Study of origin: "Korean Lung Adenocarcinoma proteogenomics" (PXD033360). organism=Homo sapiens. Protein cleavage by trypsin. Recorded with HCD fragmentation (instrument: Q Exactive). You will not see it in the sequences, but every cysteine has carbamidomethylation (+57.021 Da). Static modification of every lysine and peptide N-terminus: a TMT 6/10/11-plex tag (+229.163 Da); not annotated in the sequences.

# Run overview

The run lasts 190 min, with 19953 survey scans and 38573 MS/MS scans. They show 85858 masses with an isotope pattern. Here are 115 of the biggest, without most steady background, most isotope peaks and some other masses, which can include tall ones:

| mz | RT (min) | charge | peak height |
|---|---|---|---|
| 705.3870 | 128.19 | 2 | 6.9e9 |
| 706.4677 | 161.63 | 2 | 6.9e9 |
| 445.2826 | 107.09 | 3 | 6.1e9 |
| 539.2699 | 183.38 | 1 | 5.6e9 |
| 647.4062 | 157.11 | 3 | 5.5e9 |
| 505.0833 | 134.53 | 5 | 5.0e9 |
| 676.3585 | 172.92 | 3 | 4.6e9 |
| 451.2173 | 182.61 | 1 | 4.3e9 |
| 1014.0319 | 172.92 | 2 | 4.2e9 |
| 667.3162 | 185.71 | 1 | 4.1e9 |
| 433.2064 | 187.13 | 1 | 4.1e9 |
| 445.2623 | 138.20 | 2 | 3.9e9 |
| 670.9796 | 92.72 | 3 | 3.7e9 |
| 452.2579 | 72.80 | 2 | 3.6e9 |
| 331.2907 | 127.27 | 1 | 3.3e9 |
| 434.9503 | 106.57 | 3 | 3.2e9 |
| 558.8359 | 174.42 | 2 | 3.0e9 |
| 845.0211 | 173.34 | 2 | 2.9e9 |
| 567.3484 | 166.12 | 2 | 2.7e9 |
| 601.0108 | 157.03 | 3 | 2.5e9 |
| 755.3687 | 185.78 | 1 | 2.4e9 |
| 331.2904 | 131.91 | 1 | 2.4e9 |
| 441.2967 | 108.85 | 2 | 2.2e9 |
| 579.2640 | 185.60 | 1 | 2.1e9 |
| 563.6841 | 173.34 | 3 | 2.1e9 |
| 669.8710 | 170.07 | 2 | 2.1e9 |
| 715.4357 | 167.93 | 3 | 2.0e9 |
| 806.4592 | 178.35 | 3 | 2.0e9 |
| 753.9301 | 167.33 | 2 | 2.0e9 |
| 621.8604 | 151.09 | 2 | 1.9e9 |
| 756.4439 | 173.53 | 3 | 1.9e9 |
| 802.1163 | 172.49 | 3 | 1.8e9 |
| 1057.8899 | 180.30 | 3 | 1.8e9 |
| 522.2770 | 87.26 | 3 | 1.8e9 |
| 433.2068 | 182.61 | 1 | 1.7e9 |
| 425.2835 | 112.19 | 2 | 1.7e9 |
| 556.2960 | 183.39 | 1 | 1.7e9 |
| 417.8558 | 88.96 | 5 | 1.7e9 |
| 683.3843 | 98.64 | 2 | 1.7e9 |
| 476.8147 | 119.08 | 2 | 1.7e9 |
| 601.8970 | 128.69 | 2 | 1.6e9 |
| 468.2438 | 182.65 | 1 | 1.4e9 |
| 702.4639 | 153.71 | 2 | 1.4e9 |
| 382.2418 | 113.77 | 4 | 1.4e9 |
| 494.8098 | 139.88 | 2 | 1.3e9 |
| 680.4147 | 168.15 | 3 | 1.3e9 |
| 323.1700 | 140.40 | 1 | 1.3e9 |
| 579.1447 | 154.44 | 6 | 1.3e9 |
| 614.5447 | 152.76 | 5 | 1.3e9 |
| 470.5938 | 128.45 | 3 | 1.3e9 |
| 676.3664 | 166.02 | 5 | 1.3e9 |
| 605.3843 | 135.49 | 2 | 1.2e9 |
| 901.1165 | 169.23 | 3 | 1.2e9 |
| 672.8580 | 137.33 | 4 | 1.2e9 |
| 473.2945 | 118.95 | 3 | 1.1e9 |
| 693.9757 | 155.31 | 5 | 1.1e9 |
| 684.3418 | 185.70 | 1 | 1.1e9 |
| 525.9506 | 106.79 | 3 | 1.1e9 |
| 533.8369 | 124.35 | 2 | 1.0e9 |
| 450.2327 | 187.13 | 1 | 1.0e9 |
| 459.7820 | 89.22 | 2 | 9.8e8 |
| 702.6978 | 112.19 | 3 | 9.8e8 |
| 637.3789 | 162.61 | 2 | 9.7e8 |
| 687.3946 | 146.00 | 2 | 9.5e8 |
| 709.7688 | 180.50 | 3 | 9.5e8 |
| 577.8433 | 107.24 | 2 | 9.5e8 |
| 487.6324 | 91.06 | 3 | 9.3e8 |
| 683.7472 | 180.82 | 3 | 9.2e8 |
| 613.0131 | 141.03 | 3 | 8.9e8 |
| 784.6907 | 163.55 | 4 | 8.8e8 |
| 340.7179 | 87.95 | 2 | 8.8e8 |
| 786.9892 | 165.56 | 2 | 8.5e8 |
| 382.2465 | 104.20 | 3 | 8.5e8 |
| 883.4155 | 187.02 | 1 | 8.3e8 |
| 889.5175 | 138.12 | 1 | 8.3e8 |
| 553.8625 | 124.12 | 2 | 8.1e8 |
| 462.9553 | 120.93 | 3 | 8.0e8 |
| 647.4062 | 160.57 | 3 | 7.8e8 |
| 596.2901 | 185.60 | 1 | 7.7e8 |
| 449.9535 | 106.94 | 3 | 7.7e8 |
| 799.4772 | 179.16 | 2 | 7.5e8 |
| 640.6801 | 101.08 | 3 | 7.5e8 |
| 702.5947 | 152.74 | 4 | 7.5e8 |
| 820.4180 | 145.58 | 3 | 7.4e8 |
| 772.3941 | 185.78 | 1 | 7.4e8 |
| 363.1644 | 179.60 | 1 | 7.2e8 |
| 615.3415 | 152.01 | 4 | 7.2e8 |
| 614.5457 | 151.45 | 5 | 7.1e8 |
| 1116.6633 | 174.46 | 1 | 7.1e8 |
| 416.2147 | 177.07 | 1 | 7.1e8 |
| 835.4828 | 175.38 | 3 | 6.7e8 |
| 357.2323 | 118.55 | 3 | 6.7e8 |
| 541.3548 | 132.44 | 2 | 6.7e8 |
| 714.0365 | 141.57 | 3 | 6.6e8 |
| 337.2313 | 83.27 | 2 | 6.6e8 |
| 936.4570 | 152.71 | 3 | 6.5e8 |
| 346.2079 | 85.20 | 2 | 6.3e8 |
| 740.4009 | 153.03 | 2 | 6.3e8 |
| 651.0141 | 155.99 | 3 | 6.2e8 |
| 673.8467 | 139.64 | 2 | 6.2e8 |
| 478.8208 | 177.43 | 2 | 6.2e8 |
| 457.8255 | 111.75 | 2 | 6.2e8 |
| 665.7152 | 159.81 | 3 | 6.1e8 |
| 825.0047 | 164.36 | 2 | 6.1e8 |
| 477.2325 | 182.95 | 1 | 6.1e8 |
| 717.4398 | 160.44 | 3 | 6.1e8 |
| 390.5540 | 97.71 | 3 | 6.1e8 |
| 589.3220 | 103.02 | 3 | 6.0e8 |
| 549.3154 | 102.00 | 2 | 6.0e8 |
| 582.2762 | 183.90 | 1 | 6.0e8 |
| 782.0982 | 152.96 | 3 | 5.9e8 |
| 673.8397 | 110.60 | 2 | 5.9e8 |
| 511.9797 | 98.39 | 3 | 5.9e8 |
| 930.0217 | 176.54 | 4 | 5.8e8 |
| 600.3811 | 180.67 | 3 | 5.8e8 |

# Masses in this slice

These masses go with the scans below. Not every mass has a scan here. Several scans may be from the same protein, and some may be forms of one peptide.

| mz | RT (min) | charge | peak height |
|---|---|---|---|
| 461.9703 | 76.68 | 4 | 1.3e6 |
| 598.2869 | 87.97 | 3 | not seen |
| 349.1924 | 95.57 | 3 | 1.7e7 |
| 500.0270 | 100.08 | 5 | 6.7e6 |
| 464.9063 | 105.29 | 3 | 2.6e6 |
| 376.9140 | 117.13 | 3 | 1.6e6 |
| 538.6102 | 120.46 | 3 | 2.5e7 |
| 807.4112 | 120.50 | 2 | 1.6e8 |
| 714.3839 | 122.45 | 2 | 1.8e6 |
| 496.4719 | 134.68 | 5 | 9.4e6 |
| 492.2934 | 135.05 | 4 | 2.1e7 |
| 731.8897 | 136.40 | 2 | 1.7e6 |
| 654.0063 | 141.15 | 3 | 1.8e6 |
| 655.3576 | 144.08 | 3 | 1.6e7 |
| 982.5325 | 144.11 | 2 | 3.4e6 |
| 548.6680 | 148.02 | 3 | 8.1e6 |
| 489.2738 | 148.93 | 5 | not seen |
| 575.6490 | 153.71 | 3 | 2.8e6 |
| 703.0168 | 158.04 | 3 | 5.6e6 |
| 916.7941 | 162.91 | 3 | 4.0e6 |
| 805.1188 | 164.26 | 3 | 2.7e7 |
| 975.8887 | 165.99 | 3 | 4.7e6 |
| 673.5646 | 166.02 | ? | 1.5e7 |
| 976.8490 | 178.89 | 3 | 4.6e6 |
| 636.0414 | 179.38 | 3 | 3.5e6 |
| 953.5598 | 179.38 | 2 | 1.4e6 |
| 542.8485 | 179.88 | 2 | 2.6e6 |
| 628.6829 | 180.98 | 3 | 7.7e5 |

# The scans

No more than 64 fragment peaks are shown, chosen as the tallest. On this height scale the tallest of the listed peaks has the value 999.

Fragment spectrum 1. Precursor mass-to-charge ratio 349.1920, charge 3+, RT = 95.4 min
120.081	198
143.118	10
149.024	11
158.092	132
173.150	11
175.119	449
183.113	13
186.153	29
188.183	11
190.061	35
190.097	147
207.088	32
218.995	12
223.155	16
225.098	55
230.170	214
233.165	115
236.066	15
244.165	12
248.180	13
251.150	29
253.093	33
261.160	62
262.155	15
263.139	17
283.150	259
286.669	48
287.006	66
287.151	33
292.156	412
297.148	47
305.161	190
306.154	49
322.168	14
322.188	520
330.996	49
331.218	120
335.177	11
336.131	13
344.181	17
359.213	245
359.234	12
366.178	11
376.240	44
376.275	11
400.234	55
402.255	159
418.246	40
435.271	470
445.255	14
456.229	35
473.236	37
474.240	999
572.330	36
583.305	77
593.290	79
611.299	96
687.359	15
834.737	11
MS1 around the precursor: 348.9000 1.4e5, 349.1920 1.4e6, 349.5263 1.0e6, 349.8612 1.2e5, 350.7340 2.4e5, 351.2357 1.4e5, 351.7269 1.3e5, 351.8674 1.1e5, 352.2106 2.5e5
Ions assigned:
175.119	y(1) +R
262.155	y(2) +S
474.240	y(4) +DP
359.213	b(1) +E
572.330	b(3) +RG
286.669	b(3)^2
687.359	b(4) +D
344.181	b(4)^2
158.092	y(1)-NH3
456.229	y(4)-H2O
335.177	b(4)-H2O^2
331.218	a(1)
230.170	intact tag
Interpretation: ERGDPSR (favoured)
Source protein: Ectodysplasin-A receptor-associated adapter protein (EDARADD, Q8WWZ3), if the peptide is right

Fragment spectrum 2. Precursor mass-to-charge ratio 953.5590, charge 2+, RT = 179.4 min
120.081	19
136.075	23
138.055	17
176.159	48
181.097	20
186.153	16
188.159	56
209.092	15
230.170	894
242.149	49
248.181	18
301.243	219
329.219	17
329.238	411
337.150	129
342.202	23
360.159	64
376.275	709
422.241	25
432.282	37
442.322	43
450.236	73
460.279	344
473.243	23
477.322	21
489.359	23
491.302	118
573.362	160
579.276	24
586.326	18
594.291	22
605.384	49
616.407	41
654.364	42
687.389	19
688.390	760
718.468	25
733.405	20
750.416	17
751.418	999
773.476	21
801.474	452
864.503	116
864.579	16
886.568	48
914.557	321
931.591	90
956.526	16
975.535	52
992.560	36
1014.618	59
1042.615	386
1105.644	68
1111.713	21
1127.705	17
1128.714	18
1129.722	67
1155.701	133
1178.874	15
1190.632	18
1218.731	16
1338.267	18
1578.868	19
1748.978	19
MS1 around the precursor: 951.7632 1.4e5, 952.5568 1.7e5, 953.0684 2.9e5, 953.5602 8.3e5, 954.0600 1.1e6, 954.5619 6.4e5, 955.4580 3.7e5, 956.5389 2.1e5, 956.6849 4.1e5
Ions assigned:
376.275	y(1) +K
491.302	y(2) +D
654.364	y(3) +Y
751.418	y(4) +P
864.503	y(5) +I
992.560	y(6) +Q
1105.644	y(7) +L
1218.731	y(8) +L
329.238	b(1) +V
460.279	b(2) +M
573.362	b(3) +L
688.390	b(4) +D
801.474	b(5) +L
914.557	b(6) +L
1042.615	b(7) +Q
1155.701	b(8) +I
733.405	y(4)-H2O
975.535	y(6)-NH3
301.243	a(1)
432.282	a(2)
773.476	a(5)
886.568	a(6)
1014.618	a(7)
1127.705	a(8)
242.149	internal LQ
342.202	internal LDL
360.159	internal MLD
473.243	internal MLDL
136.075	imm. Y
230.170	intact tag
1128.714	a(8) iso1
Interpretation: VMLDLLQIPYDK (secure)
Source protein: Inositol 1,4,5-trisphosphate-gated calcium channel ITPR3 (ITPR3, Q14573)

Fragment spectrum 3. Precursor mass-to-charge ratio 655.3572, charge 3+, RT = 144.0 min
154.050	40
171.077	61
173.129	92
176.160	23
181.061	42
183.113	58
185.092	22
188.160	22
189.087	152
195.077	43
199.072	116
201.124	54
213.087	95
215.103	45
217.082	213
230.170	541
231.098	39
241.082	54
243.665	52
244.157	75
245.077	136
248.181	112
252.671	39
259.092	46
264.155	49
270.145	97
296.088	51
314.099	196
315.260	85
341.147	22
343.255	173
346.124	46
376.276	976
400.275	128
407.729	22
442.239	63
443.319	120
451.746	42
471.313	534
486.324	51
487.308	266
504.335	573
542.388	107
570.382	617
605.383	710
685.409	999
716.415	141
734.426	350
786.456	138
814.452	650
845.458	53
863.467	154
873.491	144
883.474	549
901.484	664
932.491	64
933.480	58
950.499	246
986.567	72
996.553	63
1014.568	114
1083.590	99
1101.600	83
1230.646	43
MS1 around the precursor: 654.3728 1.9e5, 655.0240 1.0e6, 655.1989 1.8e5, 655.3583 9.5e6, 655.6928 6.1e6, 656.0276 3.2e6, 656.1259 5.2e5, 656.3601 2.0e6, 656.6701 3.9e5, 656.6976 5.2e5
Ions assigned:
376.276	y(1) +K
504.335	y(2) +Q
252.671	y(2)^2
605.383	y(3) +T
734.426	y(4) +E
863.467	y(5) +E
950.499	y(6) +S
343.255	b(1) +L
400.275	b(2) +G
471.313	b(3) +A
570.382	b(4) +V
685.409	b(5) +D
814.452	b(6) +E
901.484	b(7) +S
1014.568	b(8) +L
1101.600	b(9) +S
1230.646	b(10) +E
486.324	y(2)-H2O
487.308	y(2)-NH3
244.157	y(2)-NH3^2
716.415	y(4)-H2O
845.458	y(5)-H2O
932.491	y(6)-H2O
933.480	y(6)-NH3
883.474	b(7)-H2O
996.553	b(8)-H2O
1083.590	b(9)-H2O
315.260	a(1)
443.319	a(3)
542.388	a(4)
786.456	a(6)
873.491	a(7)
986.567	a(8)
173.129	internal SL-CO
183.113	internal SL-H2O
189.087	internal ES-CO
199.072	internal ES-H2O
201.124	internal SL
213.087	internal ET-H2O
215.103	internal VD
217.082	internal ES
231.098	internal ET
241.082	internal EE-H2O
245.077	internal DE
259.092	internal EE
346.124	internal SEE
230.170	intact tag
Interpretation: LGAVDESLSEETQK (secure)
Source protein: ERO1-like protein alpha (ERO1A, Q96HE7)

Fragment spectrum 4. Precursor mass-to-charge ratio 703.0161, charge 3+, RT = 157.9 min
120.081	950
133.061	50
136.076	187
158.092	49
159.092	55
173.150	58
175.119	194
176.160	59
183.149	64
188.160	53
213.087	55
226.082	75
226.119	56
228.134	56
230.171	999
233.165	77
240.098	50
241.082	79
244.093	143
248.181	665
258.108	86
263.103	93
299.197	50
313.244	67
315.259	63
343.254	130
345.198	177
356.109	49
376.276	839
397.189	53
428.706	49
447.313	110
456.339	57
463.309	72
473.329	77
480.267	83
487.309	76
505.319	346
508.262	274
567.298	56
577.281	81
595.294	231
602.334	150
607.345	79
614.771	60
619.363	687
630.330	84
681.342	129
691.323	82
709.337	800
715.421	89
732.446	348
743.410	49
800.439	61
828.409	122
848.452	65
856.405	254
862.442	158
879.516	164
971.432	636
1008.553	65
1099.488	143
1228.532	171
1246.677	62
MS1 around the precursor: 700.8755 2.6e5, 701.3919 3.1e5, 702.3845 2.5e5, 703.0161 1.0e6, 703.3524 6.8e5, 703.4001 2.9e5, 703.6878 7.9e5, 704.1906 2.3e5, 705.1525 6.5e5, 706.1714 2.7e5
Ions assigned:
376.276	y(1) +K
505.319	y(2) +E
619.363	y(3) +N
732.446	y(4) +L
879.516	y(5) +F
1008.553	y(6) +E
345.198	b(1) +D
508.262	b(2) +Y
595.294	b(3) +S
709.337	b(4) +N
856.405	b(5) +F
971.432	b(6) +D
1099.488	b(7) +Q
1228.532	b(8) +E
487.309	y(2)-H2O
602.334	y(3)-NH3
715.421	y(4)-NH3
577.281	b(3)-H2O
691.323	b(4)-H2O
480.267	a(2)
567.298	a(3)
681.342	a(4)
828.409	a(5)
228.134	internal LN
240.098	internal QE-H2O
244.093	internal DQ
258.108	internal QE
263.103	internal FD
120.081	imm. F
136.076	imm. Y
230.171	intact tag
Interpretation: DYSNFDQEFLNEK (secure)
Source protein: Protein kinase C delta type (PRKCD, Q05655)

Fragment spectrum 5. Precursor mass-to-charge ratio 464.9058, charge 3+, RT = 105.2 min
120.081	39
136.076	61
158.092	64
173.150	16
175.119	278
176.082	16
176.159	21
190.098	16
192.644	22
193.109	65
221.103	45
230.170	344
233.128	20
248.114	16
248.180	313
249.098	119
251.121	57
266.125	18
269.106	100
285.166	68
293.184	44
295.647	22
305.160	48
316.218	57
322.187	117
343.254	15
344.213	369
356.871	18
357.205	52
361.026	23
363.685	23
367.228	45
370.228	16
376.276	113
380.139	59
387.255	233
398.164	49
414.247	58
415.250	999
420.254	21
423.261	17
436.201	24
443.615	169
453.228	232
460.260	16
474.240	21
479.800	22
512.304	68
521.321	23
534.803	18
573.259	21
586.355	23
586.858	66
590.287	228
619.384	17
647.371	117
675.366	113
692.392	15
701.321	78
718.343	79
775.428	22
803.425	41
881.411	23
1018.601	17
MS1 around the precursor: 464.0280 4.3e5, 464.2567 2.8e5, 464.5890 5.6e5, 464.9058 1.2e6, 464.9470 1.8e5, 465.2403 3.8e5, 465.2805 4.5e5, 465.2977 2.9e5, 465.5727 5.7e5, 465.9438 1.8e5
Ions assigned:
175.119	y(1) +R
322.187	y(2) +F
453.228	y(3) +M
590.287	y(4) +H
295.647	y(4)^2
718.343	y(5) +Q
881.411	y(6) +Y
344.213	b(1) +N
415.250	b(2) +A
512.304	b(3) +P
675.366	b(4) +Y
803.425	b(5) +Q
158.092	y(1)-NH3
305.160	y(2)-NH3
436.201	y(3)-NH3
573.259	y(4)-NH3
701.321	y(5)-NH3
316.218	a(1)
387.255	a(2)
647.371	a(4)
775.428	a(5)
266.125	internal QH
269.106	internal HM
120.081	imm. F
136.076	imm. Y
230.170	intact tag
Interpretation: NAPYQHMFR (secure)
Source protein: Inositol 1,4,5-trisphosphate-gated calcium channel ITPR3 (ITPR3, Q14573)

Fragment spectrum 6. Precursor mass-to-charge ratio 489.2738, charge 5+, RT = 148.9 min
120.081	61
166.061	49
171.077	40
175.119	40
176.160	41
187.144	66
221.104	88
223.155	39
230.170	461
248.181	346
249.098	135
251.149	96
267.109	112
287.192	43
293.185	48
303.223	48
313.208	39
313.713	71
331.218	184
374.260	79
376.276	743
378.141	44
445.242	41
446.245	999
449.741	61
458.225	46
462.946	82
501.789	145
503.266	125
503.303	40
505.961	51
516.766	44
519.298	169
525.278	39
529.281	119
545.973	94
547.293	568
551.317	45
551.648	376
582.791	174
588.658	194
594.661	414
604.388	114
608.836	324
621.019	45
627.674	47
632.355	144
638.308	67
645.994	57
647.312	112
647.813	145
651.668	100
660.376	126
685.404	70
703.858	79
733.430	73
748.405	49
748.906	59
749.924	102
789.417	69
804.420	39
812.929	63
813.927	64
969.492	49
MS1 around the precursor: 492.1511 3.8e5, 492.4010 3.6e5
Ions assigned: none
Interpretation: unidentified

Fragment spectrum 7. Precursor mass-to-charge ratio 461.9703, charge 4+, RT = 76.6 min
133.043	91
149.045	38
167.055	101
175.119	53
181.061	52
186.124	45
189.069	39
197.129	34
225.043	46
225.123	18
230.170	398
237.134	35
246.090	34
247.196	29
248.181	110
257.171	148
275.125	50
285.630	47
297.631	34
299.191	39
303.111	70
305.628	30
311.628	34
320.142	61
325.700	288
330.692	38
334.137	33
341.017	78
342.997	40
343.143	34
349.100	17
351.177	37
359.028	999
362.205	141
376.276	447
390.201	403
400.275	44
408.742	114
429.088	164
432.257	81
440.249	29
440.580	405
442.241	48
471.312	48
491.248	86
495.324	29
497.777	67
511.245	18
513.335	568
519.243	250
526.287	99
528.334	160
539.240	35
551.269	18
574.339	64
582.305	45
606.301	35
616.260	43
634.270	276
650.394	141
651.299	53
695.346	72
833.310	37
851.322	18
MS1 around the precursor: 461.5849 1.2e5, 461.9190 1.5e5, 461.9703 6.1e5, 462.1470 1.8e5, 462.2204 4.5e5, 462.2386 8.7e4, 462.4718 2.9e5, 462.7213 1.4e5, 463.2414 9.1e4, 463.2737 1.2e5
Ions assigned:
376.276	y(1) +K
513.335	y(2) +H
257.171	y(2)^2
650.394	y(3) +H
325.700	y(3)^2
432.257	y(5)^2 +NV
497.777	y(6)^2 +M
526.287	y(7)^2 +G
606.301	y(8)^2 +C
390.201	b(1) +C
519.243	b(2) +E
634.270	b(3) +D
851.322	b(5) +CG
495.324	y(2)-H2O
616.260	b(3)-H2O
833.310	b(5)-H2O
362.205	a(1)
491.248	a(2)
189.069	internal GM
237.134	internal VH
246.090	internal MN
275.125	internal HH
303.111	internal GMN
349.100	internal CGM
351.177	internal NVH
133.043	imm. C(cam)
230.170	intact tag
Interpretation: CEDCGMNVHHK (secure)
Source protein: Protein kinase C delta type (PRKCD, Q05655)

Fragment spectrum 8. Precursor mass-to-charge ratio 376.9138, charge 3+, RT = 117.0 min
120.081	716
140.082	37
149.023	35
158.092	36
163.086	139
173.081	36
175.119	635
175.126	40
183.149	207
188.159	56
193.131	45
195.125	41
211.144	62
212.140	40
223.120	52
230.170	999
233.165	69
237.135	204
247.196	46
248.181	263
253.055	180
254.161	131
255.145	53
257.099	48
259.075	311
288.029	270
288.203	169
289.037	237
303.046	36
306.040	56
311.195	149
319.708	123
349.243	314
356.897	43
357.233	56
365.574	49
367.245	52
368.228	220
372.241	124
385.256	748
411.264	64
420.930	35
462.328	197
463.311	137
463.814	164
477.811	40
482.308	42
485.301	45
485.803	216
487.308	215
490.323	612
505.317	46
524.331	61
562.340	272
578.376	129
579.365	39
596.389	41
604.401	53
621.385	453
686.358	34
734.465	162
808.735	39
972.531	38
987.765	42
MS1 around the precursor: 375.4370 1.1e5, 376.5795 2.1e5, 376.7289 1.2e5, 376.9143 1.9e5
Ions assigned:
175.119	y(1) +R
288.203	y(2) +I
385.256	y(3) +P
193.131	y(3)^2
319.708	y(5)^2 +PR
490.323	b(2) +FL
372.241	b(4)^2 +PR
158.092	y(1)-NH3
367.245	y(3)-H2O
368.228	y(3)-NH3
524.331	y(4)-NH3
621.385	y(5)-NH3
311.195	y(5)-NH3^2
734.465	y(6)-NH3
349.243	a(1)
462.328	a(2)
183.149	internal LP-CO
211.144	internal LP
254.161	internal PR
120.081	imm. F
230.170	intact tag
Interpretation: FLPRPIR via the M+1 peak (probable)
Source protein: General transcription factor 3C polypeptide 1 (GTF3C1, Q12789)

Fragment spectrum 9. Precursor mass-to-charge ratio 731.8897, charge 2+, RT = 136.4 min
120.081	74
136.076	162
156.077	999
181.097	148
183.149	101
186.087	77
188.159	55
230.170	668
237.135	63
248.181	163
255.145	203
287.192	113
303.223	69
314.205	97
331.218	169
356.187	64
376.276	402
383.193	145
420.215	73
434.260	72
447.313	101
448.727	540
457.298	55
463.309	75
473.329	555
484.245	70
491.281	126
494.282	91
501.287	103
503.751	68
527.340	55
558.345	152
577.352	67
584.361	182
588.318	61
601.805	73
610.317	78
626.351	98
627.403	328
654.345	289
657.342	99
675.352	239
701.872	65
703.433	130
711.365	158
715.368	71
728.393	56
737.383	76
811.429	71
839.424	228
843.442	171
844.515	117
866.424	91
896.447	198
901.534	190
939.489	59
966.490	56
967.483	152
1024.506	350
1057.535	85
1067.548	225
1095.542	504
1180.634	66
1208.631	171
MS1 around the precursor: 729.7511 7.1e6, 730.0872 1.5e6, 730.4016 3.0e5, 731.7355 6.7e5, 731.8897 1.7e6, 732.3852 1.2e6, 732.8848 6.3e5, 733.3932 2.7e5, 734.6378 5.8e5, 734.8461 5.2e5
Ions assigned:
156.077	y(1) +H
255.145	y(2) +V
287.192	b(1) +G
434.260	b(2) +F
491.281	b(3) +G
654.345	b(4) +Y
711.365	b(5) +G
839.424	b(6) +Q
896.447	b(7) +G
967.483	b(8) +A
1024.506	b(9) +G
1095.542	b(10) +A
1208.631	b(11) +L
237.135	y(2)-H2O
626.351	a(4)
811.429	a(6)
939.489	a(8)
1067.548	a(10)
1180.634	a(11)
186.087	internal GAG
120.081	imm. F
136.076	imm. Y
230.170	intact tag
Interpretation: GFGYGQGAGALVH (probable)
Source protein: Cysteine and glycine-rich protein 2 (CSRP2, Q16527)

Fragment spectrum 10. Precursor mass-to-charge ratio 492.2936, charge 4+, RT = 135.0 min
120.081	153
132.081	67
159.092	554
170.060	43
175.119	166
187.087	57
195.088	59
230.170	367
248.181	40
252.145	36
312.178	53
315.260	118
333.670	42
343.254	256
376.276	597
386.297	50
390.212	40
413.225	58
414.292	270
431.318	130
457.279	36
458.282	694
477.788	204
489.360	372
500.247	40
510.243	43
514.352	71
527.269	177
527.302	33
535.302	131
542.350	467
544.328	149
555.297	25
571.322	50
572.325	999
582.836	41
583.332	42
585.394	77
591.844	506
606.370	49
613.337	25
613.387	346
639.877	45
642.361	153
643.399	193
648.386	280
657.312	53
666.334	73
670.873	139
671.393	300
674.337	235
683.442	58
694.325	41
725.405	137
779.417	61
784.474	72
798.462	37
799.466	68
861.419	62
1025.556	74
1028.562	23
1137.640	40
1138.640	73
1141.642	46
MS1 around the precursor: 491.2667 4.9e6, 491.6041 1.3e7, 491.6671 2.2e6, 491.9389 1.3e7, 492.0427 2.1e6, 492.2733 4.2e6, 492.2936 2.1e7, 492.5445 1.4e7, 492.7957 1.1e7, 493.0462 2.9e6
Ions assigned:
376.276	y(1) +K
489.360	y(2) +I
683.442	y(4) +GH
798.462	y(5) +D
477.788	y(6)^2 +R
535.302	y(7)^2 +D
591.844	y(8)^2 +L
648.386	y(9)^2 +L
343.254	b(1) +L
458.282	b(2) +D
572.325	b(3) +N
671.393	b(4) +V
784.474	b(5) +L
642.361	b(9)^2
670.873	b(10)^2 +G
582.836	y(8)-H2O^2
583.332	y(8)-NH3^2
639.877	y(9)-NH3^2
555.297	b(3)-NH3
315.260	a(1)
544.328	a(3)
643.399	a(4)
195.088	internal GH
500.247	internal LDRD
230.170	intact tag
Interpretation: LDNVLLDRDGHIK (secure)
Source protein: Protein kinase C delta type (PRKCD, Q05655)

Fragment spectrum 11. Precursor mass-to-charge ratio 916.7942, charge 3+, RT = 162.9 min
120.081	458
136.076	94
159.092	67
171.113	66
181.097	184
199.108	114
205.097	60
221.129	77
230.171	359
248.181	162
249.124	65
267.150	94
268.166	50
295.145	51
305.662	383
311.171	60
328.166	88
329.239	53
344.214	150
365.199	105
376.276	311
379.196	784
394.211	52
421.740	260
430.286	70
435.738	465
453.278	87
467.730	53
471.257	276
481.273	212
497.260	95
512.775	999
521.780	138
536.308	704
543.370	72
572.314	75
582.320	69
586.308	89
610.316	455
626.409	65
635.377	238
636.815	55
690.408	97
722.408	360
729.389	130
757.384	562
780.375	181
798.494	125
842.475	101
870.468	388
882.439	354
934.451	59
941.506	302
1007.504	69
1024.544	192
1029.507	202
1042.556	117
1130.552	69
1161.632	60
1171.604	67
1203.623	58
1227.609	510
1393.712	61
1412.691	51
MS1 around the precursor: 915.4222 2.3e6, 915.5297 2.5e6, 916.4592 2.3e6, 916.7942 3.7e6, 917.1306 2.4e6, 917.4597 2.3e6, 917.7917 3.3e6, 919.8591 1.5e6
Ions assigned:
376.276	y(1) +K
536.308	y(2) +C
635.377	y(3) +V
722.408	y(4) +S
882.439	y(5) +C
1029.507	y(6) +F
1130.552	y(7) +T
1227.609	y(8) +P
1412.691	y(10) +GQ
344.214	b(1) +N
481.273	b(2) +H
610.316	b(3) +E
305.662	b(3)^2
757.384	b(4) +F
379.196	b(4)^2
870.468	b(5) +I
435.738	b(5)^2
941.506	b(6) +A
471.257	b(6)^2
1042.556	b(7) +T
521.780	b(7)^2
1393.712	b(10) +FFG
1024.544	b(7)-H2O
512.775	b(7)-H2O^2
1171.604	b(8)-H2O
586.308	b(8)-H2O^2
453.278	a(2)
582.320	a(3)
729.389	a(4)
842.475	a(5)
171.113	internal PT-CO
181.097	internal PT-H2O
199.108	internal PT
205.097	internal FG
221.129	internal TF-CO
249.124	internal TF
267.150	internal FF-CO
295.145	internal FF
120.081	imm. F
230.171	intact tag
Interpretation: NHEFIATFFGQPTFCSVCK (secure)
Source protein: Protein kinase C delta type (PRKCD, Q05655)

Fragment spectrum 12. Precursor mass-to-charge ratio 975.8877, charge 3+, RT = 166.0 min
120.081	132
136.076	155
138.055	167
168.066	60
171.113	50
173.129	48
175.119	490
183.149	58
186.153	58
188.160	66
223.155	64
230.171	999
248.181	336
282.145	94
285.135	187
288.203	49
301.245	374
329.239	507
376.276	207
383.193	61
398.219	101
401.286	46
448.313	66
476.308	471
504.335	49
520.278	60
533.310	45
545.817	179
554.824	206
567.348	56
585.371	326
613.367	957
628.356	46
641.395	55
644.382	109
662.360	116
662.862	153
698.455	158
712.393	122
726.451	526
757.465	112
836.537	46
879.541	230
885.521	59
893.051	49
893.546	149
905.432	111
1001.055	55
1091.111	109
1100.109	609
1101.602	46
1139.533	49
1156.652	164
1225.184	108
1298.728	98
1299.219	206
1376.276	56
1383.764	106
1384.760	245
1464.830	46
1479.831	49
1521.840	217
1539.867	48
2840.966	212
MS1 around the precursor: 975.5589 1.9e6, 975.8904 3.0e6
Ions assigned:
175.119	y(1) +R
288.203	y(2) +I
401.286	y(3) +I
1001.055	y(18)^2
1100.109	y(20)^2 +PT
1156.652	y(21)^2 +L
1225.184	y(22)^2 +H
1298.728	y(23)^2 +F
329.239	b(1) +V
476.308	b(2) +F
613.367	b(3) +H
726.451	b(4) +L
879.541	y(7)-NH3
1464.830	y(13)-NH3
1521.840	y(14)-NH3
1091.111	y(20)-H2O^2
554.824	b(8)-H2O^2
628.356	b(9)-H2O^2
301.245	a(1)
448.313	a(2)
585.371	a(3)
698.455	a(4)
171.113	internal IG
285.135	internal FH
398.219	internal FHL
120.081	imm. F
230.171	intact tag
1299.219	y(23)^2 iso1
Interpretation: VFHLPTTTFIGGQESALPLREIIR via the M+1 peak (probable)
Source protein: 2-oxoglutarate dehydrogenase complex component E1 (OGDH, Q02218)

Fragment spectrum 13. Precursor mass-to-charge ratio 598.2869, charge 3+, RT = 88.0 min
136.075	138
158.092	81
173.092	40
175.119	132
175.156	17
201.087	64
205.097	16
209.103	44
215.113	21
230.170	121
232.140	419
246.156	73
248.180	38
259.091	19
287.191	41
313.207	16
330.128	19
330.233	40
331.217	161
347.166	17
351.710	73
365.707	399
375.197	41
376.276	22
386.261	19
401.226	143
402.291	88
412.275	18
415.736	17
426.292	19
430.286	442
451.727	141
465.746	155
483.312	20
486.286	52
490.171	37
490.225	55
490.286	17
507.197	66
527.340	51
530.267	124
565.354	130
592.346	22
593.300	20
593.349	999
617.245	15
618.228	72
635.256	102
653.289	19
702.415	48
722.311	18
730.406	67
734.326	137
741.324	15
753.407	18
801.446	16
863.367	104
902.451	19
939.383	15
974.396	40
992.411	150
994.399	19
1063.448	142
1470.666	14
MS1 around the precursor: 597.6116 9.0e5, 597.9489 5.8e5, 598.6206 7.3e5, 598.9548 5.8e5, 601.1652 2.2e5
Ions assigned:
175.119	y(1) +R
232.140	y(2) +G
347.166	y(3) +D
507.197	y(4) +C
635.256	y(5) +Q
734.326	y(6) +V
863.367	y(7) +E
992.411	y(8) +E
1063.448	y(9) +A
331.217	b(1) +T
430.286	b(2) +V
593.349	b(3) +Y
730.406	b(4) +H
365.707	b(4)^2
801.446	b(5) +A
401.226	b(5)^2
465.746	b(6)^2 +E
530.267	b(7)^2 +E
158.092	y(1)-NH3
215.113	y(2)-NH3
490.171	y(4)-NH3
617.245	y(5)-H2O
618.228	y(5)-NH3
974.396	y(8)-H2O
412.275	b(2)-H2O
402.291	a(2)
565.354	a(3)
702.415	a(4)
173.092	internal AE-CO
201.087	internal AE
209.103	internal HA
259.091	internal EE
330.128	internal AEE
136.075	imm. Y
230.170	intact tag
Interpretation: TVYHAEEVQCDGR (secure)
Source protein: Cysteine and glycine-rich protein 2 (CSRP2, Q16527)

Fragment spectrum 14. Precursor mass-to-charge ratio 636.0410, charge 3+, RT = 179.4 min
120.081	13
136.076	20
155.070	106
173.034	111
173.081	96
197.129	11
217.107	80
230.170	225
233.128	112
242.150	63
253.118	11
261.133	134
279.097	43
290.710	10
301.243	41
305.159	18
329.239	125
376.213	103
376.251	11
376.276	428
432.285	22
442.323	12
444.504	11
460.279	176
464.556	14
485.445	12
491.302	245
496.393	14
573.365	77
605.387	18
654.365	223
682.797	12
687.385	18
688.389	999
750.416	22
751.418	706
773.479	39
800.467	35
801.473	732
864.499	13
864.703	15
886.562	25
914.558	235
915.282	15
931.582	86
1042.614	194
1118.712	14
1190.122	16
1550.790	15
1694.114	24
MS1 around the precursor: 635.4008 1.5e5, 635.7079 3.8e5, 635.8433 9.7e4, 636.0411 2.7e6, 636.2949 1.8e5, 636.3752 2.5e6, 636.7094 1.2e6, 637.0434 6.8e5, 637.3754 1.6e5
Same neutral mass as scan 2, in a different charge state and at about the same time. Shared peaks include that scan's b(5), b(6), b(7), y(1), y(2), y(3), y(4) and y(5).
Ions assigned:
376.276	y(1) +K
491.302	y(2) +D
654.365	y(3) +Y
751.418	y(4) +P
376.213	y(4)^2
864.499	y(5) +I
329.239	b(1) +V
460.279	b(2) +M
573.365	b(3) +L
688.389	b(4) +D
801.473	b(5) +L
914.558	b(6) +L
1042.614	b(7) +Q
301.243	a(1)
432.285	a(2)
773.479	a(5)
886.562	a(6)
242.150	internal LQ
279.097	internal YD
136.076	imm. Y
230.170	intact tag
Interpretation: VMLDLLQIPYDK (secure)
Source protein: Inositol 1,4,5-trisphosphate-gated calcium channel ITPR3 (ITPR3, Q14573)

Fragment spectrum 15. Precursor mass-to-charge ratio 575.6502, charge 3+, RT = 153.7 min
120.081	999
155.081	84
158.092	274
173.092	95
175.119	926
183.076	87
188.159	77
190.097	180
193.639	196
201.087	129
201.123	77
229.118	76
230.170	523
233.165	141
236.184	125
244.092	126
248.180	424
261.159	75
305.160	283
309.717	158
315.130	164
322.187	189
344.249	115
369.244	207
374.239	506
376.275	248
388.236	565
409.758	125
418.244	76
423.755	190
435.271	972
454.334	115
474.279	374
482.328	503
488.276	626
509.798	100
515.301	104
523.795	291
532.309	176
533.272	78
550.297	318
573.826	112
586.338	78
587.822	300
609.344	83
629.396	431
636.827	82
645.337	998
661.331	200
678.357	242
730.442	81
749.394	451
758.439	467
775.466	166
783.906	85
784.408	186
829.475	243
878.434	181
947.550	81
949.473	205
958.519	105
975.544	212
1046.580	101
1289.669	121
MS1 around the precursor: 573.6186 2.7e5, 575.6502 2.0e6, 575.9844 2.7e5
Ions assigned:
175.119	y(1) +R
322.187	y(2) +F
435.271	y(3) +L
550.297	y(4) +D
678.357	y(5) +Q
749.394	y(6) +A
878.434	y(7) +E
949.473	y(8) +A
193.639	b(1)^2 +R
775.466	b(4) +LFE
388.236	b(4)^2
423.755	b(5)^2 +A
975.544	b(6) +E
488.276	b(6)^2
1046.580	b(7) +A
523.795	b(7)^2
587.822	b(8)^2 +Q
1289.669	b(9) +D
645.337	b(9)^2
158.092	y(1)-NH3
305.160	y(2)-NH3
418.244	y(3)-NH3
533.272	y(4)-NH3
661.331	y(5)-NH3
482.328	b(2)-NH3
629.396	b(3)-NH3
758.439	b(4)-NH3
829.475	b(5)-NH3
958.519	b(6)-NH3
636.827	b(9)-NH3^2
947.550	a(6)
173.092	internal EA-CO
183.076	internal EA-H2O
201.087	internal EA
201.123	internal DL-CO
229.118	internal DL
233.165	internal LF-CO
244.092	internal QD
261.159	internal LF
315.130	internal AQD
120.081	imm. F
230.170	intact tag
Interpretation: RLFEAEAQDLFR via the M+1 peak (secure)
Source protein: EH domain-containing protein 4 (EHD4, Q9H223)

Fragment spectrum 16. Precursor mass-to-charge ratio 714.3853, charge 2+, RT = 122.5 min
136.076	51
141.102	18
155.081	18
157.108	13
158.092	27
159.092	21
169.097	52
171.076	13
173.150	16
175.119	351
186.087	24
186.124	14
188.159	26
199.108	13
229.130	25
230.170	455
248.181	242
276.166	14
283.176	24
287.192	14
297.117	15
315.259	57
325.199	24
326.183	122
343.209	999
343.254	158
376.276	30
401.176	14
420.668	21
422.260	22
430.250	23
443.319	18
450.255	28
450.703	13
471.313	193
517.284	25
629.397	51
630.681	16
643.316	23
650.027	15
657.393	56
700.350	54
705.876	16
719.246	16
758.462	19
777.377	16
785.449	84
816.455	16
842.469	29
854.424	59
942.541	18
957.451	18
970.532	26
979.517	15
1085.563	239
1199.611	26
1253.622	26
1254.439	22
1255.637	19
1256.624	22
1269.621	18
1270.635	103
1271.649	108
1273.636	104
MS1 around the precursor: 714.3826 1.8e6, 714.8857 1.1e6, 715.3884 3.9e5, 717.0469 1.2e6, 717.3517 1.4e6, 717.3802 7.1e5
Ions assigned:
175.119	y(1) +R
343.209	y(3) +PA
643.316	y(6) +GQD
957.451	y(8) +WQ
343.254	b(1) +L
471.313	b(2) +Q
657.393	b(3) +W
785.449	b(4) +Q
842.469	b(5) +G
970.532	b(6) +Q
1085.563	b(7) +D
157.108	y(1)-H2O
158.092	y(1)-NH3
229.130	y(2)-NH3
325.199	y(3)-H2O
326.183	y(3)-NH3
315.259	a(1)
443.319	a(2)
629.397	a(3)
942.541	a(6)
705.876	precursor-NH3^2
141.102	internal PA-CO
169.097	internal PA
186.087	internal QG
159.092	imm. W
230.170	intact tag
Interpretation: LQWQGQDPAR (secure)
Source protein: Sialoadhesin (SIGLEC1, Q9BZZ2)

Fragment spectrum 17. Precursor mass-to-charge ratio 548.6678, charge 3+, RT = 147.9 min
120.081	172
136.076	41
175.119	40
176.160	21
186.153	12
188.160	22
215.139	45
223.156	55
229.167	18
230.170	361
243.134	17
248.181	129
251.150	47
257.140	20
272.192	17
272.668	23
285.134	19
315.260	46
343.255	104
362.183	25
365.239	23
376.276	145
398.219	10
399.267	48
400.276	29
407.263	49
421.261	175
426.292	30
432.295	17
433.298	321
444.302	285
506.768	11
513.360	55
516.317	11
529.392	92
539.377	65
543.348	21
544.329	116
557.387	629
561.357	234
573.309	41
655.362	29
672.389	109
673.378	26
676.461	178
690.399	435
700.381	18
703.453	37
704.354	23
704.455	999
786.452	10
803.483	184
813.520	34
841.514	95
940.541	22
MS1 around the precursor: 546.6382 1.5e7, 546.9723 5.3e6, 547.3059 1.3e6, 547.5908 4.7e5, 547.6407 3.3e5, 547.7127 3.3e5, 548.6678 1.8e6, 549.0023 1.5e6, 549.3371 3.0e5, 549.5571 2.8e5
Ions assigned:
376.276	y(1) +K
433.298	y(2) +G
561.357	y(3) +Q
690.399	y(4) +E
803.483	y(5) +I
940.541	y(6) +H
343.255	b(1) +L
444.302	b(2) +T
557.387	b(3) +L
704.455	b(4) +F
841.514	b(5) +H
421.261	b(5)^2
543.348	y(3)-H2O
544.329	y(3)-NH3
272.668	y(3)-NH3^2
672.389	y(4)-H2O
673.378	y(4)-NH3
786.452	y(5)-NH3
426.292	b(2)-H2O
539.377	b(3)-H2O
315.260	a(1)
529.392	a(3)
676.461	a(4)
813.520	a(5)
215.139	internal TL
223.156	internal HI-CO
243.134	internal IE
251.150	internal HI
257.140	internal FH-CO
285.134	internal FH
398.219	internal LFH
120.081	imm. F
230.170	intact tag
Interpretation: LTLFHIEQGK (secure)
Source protein: Isoaspartyl peptidase/L-asparaginase (ASRGL1, Q7L266)

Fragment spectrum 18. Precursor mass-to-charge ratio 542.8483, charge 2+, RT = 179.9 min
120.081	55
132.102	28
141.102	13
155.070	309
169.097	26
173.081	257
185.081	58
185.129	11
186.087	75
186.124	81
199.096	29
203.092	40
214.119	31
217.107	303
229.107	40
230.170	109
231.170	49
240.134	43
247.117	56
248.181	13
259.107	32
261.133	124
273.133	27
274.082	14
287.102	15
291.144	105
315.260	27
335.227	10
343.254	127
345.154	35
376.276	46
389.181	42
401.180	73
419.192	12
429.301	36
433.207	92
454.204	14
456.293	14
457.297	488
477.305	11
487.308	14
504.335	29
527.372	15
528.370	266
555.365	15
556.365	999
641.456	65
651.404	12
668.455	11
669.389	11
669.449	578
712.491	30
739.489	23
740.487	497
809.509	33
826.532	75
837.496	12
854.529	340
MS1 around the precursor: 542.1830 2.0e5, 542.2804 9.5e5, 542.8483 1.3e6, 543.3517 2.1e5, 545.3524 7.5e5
Ions assigned:
132.102	y(1) +I
231.170	y(2) +V
343.254	b(1) +L
457.297	b(2) +N
556.365	b(3) +V
669.449	b(4) +L
740.487	b(5) +A
854.529	b(6) +N
837.496	b(6)-NH3
315.260	a(1)
429.301	a(2)
528.370	a(3)
641.456	a(4)
712.491	a(5)
826.532	a(6)
185.129	internal LA
186.087	internal AN
186.124	internal NV-CO
214.119	internal NV
230.170	intact tag
Interpretation: LNVLANVI (secure)
Source protein: 2-oxoglutarate dehydrogenase complex component E1 (OGDH, Q02218) (or a close relative)

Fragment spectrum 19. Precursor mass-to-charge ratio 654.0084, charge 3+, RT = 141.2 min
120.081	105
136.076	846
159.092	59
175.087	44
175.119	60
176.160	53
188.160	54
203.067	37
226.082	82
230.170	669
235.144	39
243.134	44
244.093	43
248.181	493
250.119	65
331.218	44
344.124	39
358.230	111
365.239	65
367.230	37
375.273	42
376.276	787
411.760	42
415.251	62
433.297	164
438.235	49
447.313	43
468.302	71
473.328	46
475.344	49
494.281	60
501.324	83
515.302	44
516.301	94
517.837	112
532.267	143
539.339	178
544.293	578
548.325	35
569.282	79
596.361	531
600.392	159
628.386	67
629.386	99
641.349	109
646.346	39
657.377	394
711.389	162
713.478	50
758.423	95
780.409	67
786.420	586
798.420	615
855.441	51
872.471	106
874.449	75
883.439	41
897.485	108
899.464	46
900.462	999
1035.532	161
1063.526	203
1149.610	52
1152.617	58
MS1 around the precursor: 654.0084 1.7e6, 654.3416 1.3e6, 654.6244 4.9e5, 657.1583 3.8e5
Ions assigned:
376.276	y(1) +K
539.339	y(2) +Y
596.361	y(3) +G
711.389	y(4) +D
798.420	y(5) +S
897.485	y(6) +V
358.230	b(1) +Q
415.251	b(2) +G
544.293	b(3) +E
657.377	b(4) +L
786.420	b(5) +E
900.462	b(6) +N
1063.526	b(7) +Y
780.409	y(5)-H2O
883.439	b(6)-NH3
516.301	a(3)
629.386	a(4)
758.423	a(5)
872.471	a(6)
1035.532	a(7)
203.067	internal SD
226.082	internal EN-H2O
243.134	internal EL
244.093	internal EN
136.076	imm. Y
230.170	intact tag
Interpretation: QGELENYVSDGYK (secure)
Source protein: BAR/IMD domain-containing adapter protein 2 (BAIAP2, Q9UQB8)

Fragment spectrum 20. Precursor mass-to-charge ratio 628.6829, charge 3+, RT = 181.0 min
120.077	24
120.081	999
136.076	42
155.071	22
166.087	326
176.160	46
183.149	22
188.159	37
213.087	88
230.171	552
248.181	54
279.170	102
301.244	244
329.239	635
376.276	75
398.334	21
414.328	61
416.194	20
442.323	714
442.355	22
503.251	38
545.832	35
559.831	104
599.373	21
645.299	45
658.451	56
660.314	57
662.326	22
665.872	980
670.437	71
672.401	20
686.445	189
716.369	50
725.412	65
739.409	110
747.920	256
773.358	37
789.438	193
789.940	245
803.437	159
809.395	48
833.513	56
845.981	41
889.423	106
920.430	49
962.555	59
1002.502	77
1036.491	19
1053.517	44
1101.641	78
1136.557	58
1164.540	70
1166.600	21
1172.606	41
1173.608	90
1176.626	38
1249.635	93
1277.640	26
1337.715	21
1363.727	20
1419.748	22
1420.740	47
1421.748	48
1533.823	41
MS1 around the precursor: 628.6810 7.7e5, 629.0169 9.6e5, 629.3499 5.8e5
Ions assigned:
166.087	y(1) +F
279.170	y(2) +L
329.239	b(1) +V
442.323	b(2) +L
686.445	b(4) +PF
833.513	b(5) +F
962.555	b(6) +E
559.831	b(7)^2 +R
665.872	b(9)^2 +PD
739.409	b(10)^2 +F
803.437	b(11)^2 +Q
1101.641	b(7)-NH3
301.244	a(1)
414.328	a(2)
658.451	a(4)
213.087	internal PD
120.081	imm. F
230.171	intact tag
Interpretation: VLPFFERPDFQLF (secure)
Source protein: ERO1-like protein alpha (ERO1A, Q96HE7)

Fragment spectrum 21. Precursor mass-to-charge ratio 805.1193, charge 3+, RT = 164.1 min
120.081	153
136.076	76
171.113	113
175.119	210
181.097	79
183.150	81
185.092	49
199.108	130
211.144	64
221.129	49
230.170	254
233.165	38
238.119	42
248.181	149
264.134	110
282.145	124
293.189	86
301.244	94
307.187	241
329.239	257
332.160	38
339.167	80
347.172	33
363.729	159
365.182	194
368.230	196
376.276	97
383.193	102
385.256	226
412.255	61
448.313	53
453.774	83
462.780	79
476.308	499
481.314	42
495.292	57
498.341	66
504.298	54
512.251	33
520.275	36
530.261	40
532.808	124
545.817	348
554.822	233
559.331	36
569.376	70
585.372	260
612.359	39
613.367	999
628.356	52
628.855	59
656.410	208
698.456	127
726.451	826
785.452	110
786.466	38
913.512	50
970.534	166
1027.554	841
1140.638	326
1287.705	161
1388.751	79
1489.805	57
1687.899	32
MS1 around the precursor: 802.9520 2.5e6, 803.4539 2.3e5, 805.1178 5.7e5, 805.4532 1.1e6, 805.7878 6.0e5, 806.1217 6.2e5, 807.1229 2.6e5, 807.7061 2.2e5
Ions assigned:
175.119	y(1) +R
385.256	y(3) +PL
498.341	y(4) +L
569.376	y(5) +A
656.410	y(6) +S
785.452	y(7) +E
913.512	y(8) +Q
970.534	y(9) +G
1027.554	y(10) +G
1140.638	y(11) +I
1287.705	y(12) +F
1388.751	y(13) +T
1489.805	y(14) +T
1687.899	y(16) +PT
329.239	b(1) +V
476.308	b(2) +F
613.367	b(3) +H
307.187	b(3)^2
726.451	b(4) +L
363.729	b(4)^2
412.255	b(5)^2 +P
462.780	b(6)^2 +T
368.230	y(3)-NH3
481.314	y(4)-NH3
453.774	b(6)-H2O^2
504.298	b(7)-H2O^2
554.822	b(8)-H2O^2
628.356	b(9)-H2O^2
301.244	a(1)
448.313	a(2)
585.372	a(3)
698.456	a(4)
171.113	internal IG
181.097	internal PT-H2O
183.150	internal LP-CO
199.108	internal PT
211.144	internal LP
120.081	imm. F
230.170	intact tag
628.855	b(9)-H2O^2 iso1
Interpretation: VFHLPTTTFIGGQESALPLR (secure)
Source protein: 2-oxoglutarate dehydrogenase complex component E1 (OGDH, Q02218)

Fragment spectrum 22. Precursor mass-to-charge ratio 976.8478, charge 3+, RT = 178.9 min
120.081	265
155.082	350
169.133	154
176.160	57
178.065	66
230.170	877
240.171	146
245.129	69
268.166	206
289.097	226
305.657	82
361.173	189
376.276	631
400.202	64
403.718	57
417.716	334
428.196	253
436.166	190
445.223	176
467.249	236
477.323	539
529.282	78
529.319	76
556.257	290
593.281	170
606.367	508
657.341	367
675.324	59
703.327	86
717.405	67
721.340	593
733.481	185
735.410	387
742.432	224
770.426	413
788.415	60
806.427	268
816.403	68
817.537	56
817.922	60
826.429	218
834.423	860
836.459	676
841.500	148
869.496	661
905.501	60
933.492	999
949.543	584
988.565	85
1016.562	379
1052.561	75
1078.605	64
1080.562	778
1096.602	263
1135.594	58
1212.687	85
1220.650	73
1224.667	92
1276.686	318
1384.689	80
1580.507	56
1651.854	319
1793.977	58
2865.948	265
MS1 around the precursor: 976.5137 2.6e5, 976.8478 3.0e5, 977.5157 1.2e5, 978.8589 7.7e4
Ions assigned:
376.276	y(1) +K
477.323	y(2) +T
606.367	y(3) +E
735.410	y(4) +E
836.459	y(5) +T
949.543	y(6) +L
1096.602	y(7) +F
1224.667	y(8) +Q
1384.689	y(9) +C
1651.854	y(12) +PGI
826.429	y(12)^2
593.281	b(3) +SM[Oxidation]E
721.340	b(4) +Q
834.423	b(5) +I
933.492	b(6) +V
1080.562	b(7) +F
1276.686	b(9) +PV
717.405	y(4)-H2O
1078.605	y(7)-H2O
817.922	y(12)-NH3^2
529.282	b(3)-CH4SO
657.341	b(4)-CH4SO
703.327	b(4)-H2O
770.426	b(5)-CH4SO
869.496	b(6)-CH4SO
1016.562	b(7)-CH4SO
1212.687	b(9)-CH4SO
806.427	a(5)
905.501	a(6)
1052.561	a(7)
155.082	internal PG
245.129	internal FP
268.166	internal PGI
289.097	internal CQ
428.196	internal PGIC
436.166	internal CQF
556.257	internal PGICQ
120.081	imm. F
230.170	intact tag
Interpretation: SM[Oxidation]EQIVFPVPGICQFLTEETK via the M+1 peak (secure)
Source protein: Inositol 1,4,5-trisphosphate-gated calcium channel ITPR3 (ITPR3, Q14573)

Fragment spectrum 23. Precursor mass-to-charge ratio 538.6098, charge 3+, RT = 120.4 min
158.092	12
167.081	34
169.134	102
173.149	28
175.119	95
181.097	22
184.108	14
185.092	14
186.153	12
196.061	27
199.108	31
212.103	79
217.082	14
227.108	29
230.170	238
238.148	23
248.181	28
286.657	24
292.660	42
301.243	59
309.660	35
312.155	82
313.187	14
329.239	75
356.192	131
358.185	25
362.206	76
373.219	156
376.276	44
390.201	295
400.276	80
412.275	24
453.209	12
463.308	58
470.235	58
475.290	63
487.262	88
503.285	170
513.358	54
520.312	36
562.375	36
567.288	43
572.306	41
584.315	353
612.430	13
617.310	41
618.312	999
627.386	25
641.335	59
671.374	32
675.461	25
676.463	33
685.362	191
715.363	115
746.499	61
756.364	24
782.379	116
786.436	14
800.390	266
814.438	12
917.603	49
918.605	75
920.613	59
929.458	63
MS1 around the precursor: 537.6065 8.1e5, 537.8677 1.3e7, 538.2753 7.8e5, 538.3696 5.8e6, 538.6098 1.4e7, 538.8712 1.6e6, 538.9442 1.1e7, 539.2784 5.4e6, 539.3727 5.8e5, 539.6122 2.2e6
Ions assigned:
175.119	y(1) +R
373.219	y(3) +PT
487.262	y(4) +N
584.315	y(5) +P
292.660	y(5)^2
685.362	y(6) +T
800.390	y(7) +D
390.201	b(1) +C
503.285	b(2) +L
618.312	b(3) +D
715.363	b(4) +P
814.438	b(5) +V
929.458	b(6) +D
158.092	y(1)-NH3
356.192	y(3)-NH3
470.235	y(4)-NH3
567.288	y(5)-NH3
782.379	y(7)-H2O
362.206	a(1)
475.290	a(2)
786.436	a(5)
181.097	internal TP-H2O
184.108	internal PN-CO
199.108	internal TP
212.103	internal PN
217.082	internal DT
312.155	internal DPV
230.170	intact tag
Interpretation: CLDPVDTPNPTR (secure)
Source protein: Antileukoproteinase (SLPI, P03973)

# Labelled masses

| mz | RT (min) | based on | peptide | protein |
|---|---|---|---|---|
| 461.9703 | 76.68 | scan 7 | CEDCGMNVHHK | PRKCD |
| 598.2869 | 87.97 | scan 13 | TVYHAEEVQCDGR | CSRP2 |
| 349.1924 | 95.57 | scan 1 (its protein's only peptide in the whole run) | ERGDPSR (uncertain) | EDARADD, if the peptide is right (rests on one peptide) |
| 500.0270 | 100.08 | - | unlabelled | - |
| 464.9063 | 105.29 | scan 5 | NAPYQHMFR | ITPR3 |
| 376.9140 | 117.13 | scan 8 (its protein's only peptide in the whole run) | FLPRPIR via the M+1 peak | GTF3C1 (rests on one peptide) |
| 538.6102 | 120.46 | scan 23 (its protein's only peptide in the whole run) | CLDPVDTPNPTR | SLPI (rests on one peptide) |
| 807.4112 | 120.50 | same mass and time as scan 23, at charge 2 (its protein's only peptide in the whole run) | CLDPVDTPNPTR | SLPI (rests on one peptide) |
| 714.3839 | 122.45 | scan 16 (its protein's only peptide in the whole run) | LQWQGQDPAR | SIGLEC1 (rests on one peptide) |
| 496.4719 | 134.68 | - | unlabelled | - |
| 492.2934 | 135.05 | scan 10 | LDNVLLDRDGHIK | PRKCD |
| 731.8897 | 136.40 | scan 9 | GFGYGQGAGALVH | CSRP2 |
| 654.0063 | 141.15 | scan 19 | QGELENYVSDGYK | BAIAP2 |
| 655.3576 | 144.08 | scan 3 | LGAVDESLSEETQK | ERO1A |
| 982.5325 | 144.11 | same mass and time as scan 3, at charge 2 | LGAVDESLSEETQK | ERO1A |
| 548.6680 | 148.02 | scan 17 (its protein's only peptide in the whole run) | LTLFHIEQGK | ASRGL1 (rests on one peptide) |
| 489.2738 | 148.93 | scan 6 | unlabelled | - |
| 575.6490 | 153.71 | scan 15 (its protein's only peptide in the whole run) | RLFEAEAQDLFR via the M+1 peak | EHD4 (rests on one peptide) |
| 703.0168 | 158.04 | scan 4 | DYSNFDQEFLNEK | PRKCD |
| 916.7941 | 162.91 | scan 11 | NHEFIATFFGQPTFCSVCK | PRKCD |
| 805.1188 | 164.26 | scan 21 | VFHLPTTTFIGGQESALPLR | OGDH |
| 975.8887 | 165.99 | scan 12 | VFHLPTTTFIGGQESALPLREIIR via the M+1 peak | OGDH |
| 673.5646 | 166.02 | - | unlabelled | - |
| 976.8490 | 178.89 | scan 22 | SM[Oxidation]EQIVFPVPGICQFLTEETK via the M+1 peak | ITPR3 |
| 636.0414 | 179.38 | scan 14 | VMLDLLQIPYDK | ITPR3 |
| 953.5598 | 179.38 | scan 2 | VMLDLLQIPYDK | ITPR3 |
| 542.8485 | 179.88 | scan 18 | LNVLANVI | OGDH (or a close relative) |
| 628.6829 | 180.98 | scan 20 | VLPFFERPDFQLF | ERO1A |

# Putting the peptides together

- Scans 2, 5, 14 and 22: 3 peptides of Inositol 1,4,5-trisphosphate-gated calcium channel ITPR3 (ITPR3, Q14573). These scans cover residues 546-554, 1205-1216 and 2132-2152 of its 2671 residues.
- Scans 3 and 20: 2 peptides of ERO1-like protein alpha (ERO1A, Q96HE7). These scans cover residues 137-150 and 318-330 of its 468 residues.
- Scans 4, 7, 10 and 11: 4 peptides of Protein kinase C delta type (PRKCD, Q05655). These scans cover residues 158-176, 261-271, 476-488 and 629-641 of its 676 residues.
- Scans 9 and 13: 2 peptides of Cysteine and glycine-rich protein 2 (CSRP2, Q16527). These scans cover residues 16-28 and 179-191 of its 193 residues.
- Scans 12, 18 and 21: 3 peptides of 2-oxoglutarate dehydrogenase complex component E1 (OGDH, Q02218). These scans cover residues 185-208 and 315-322 of its 1023 residues. 1 of the peptides could also come from a close relative.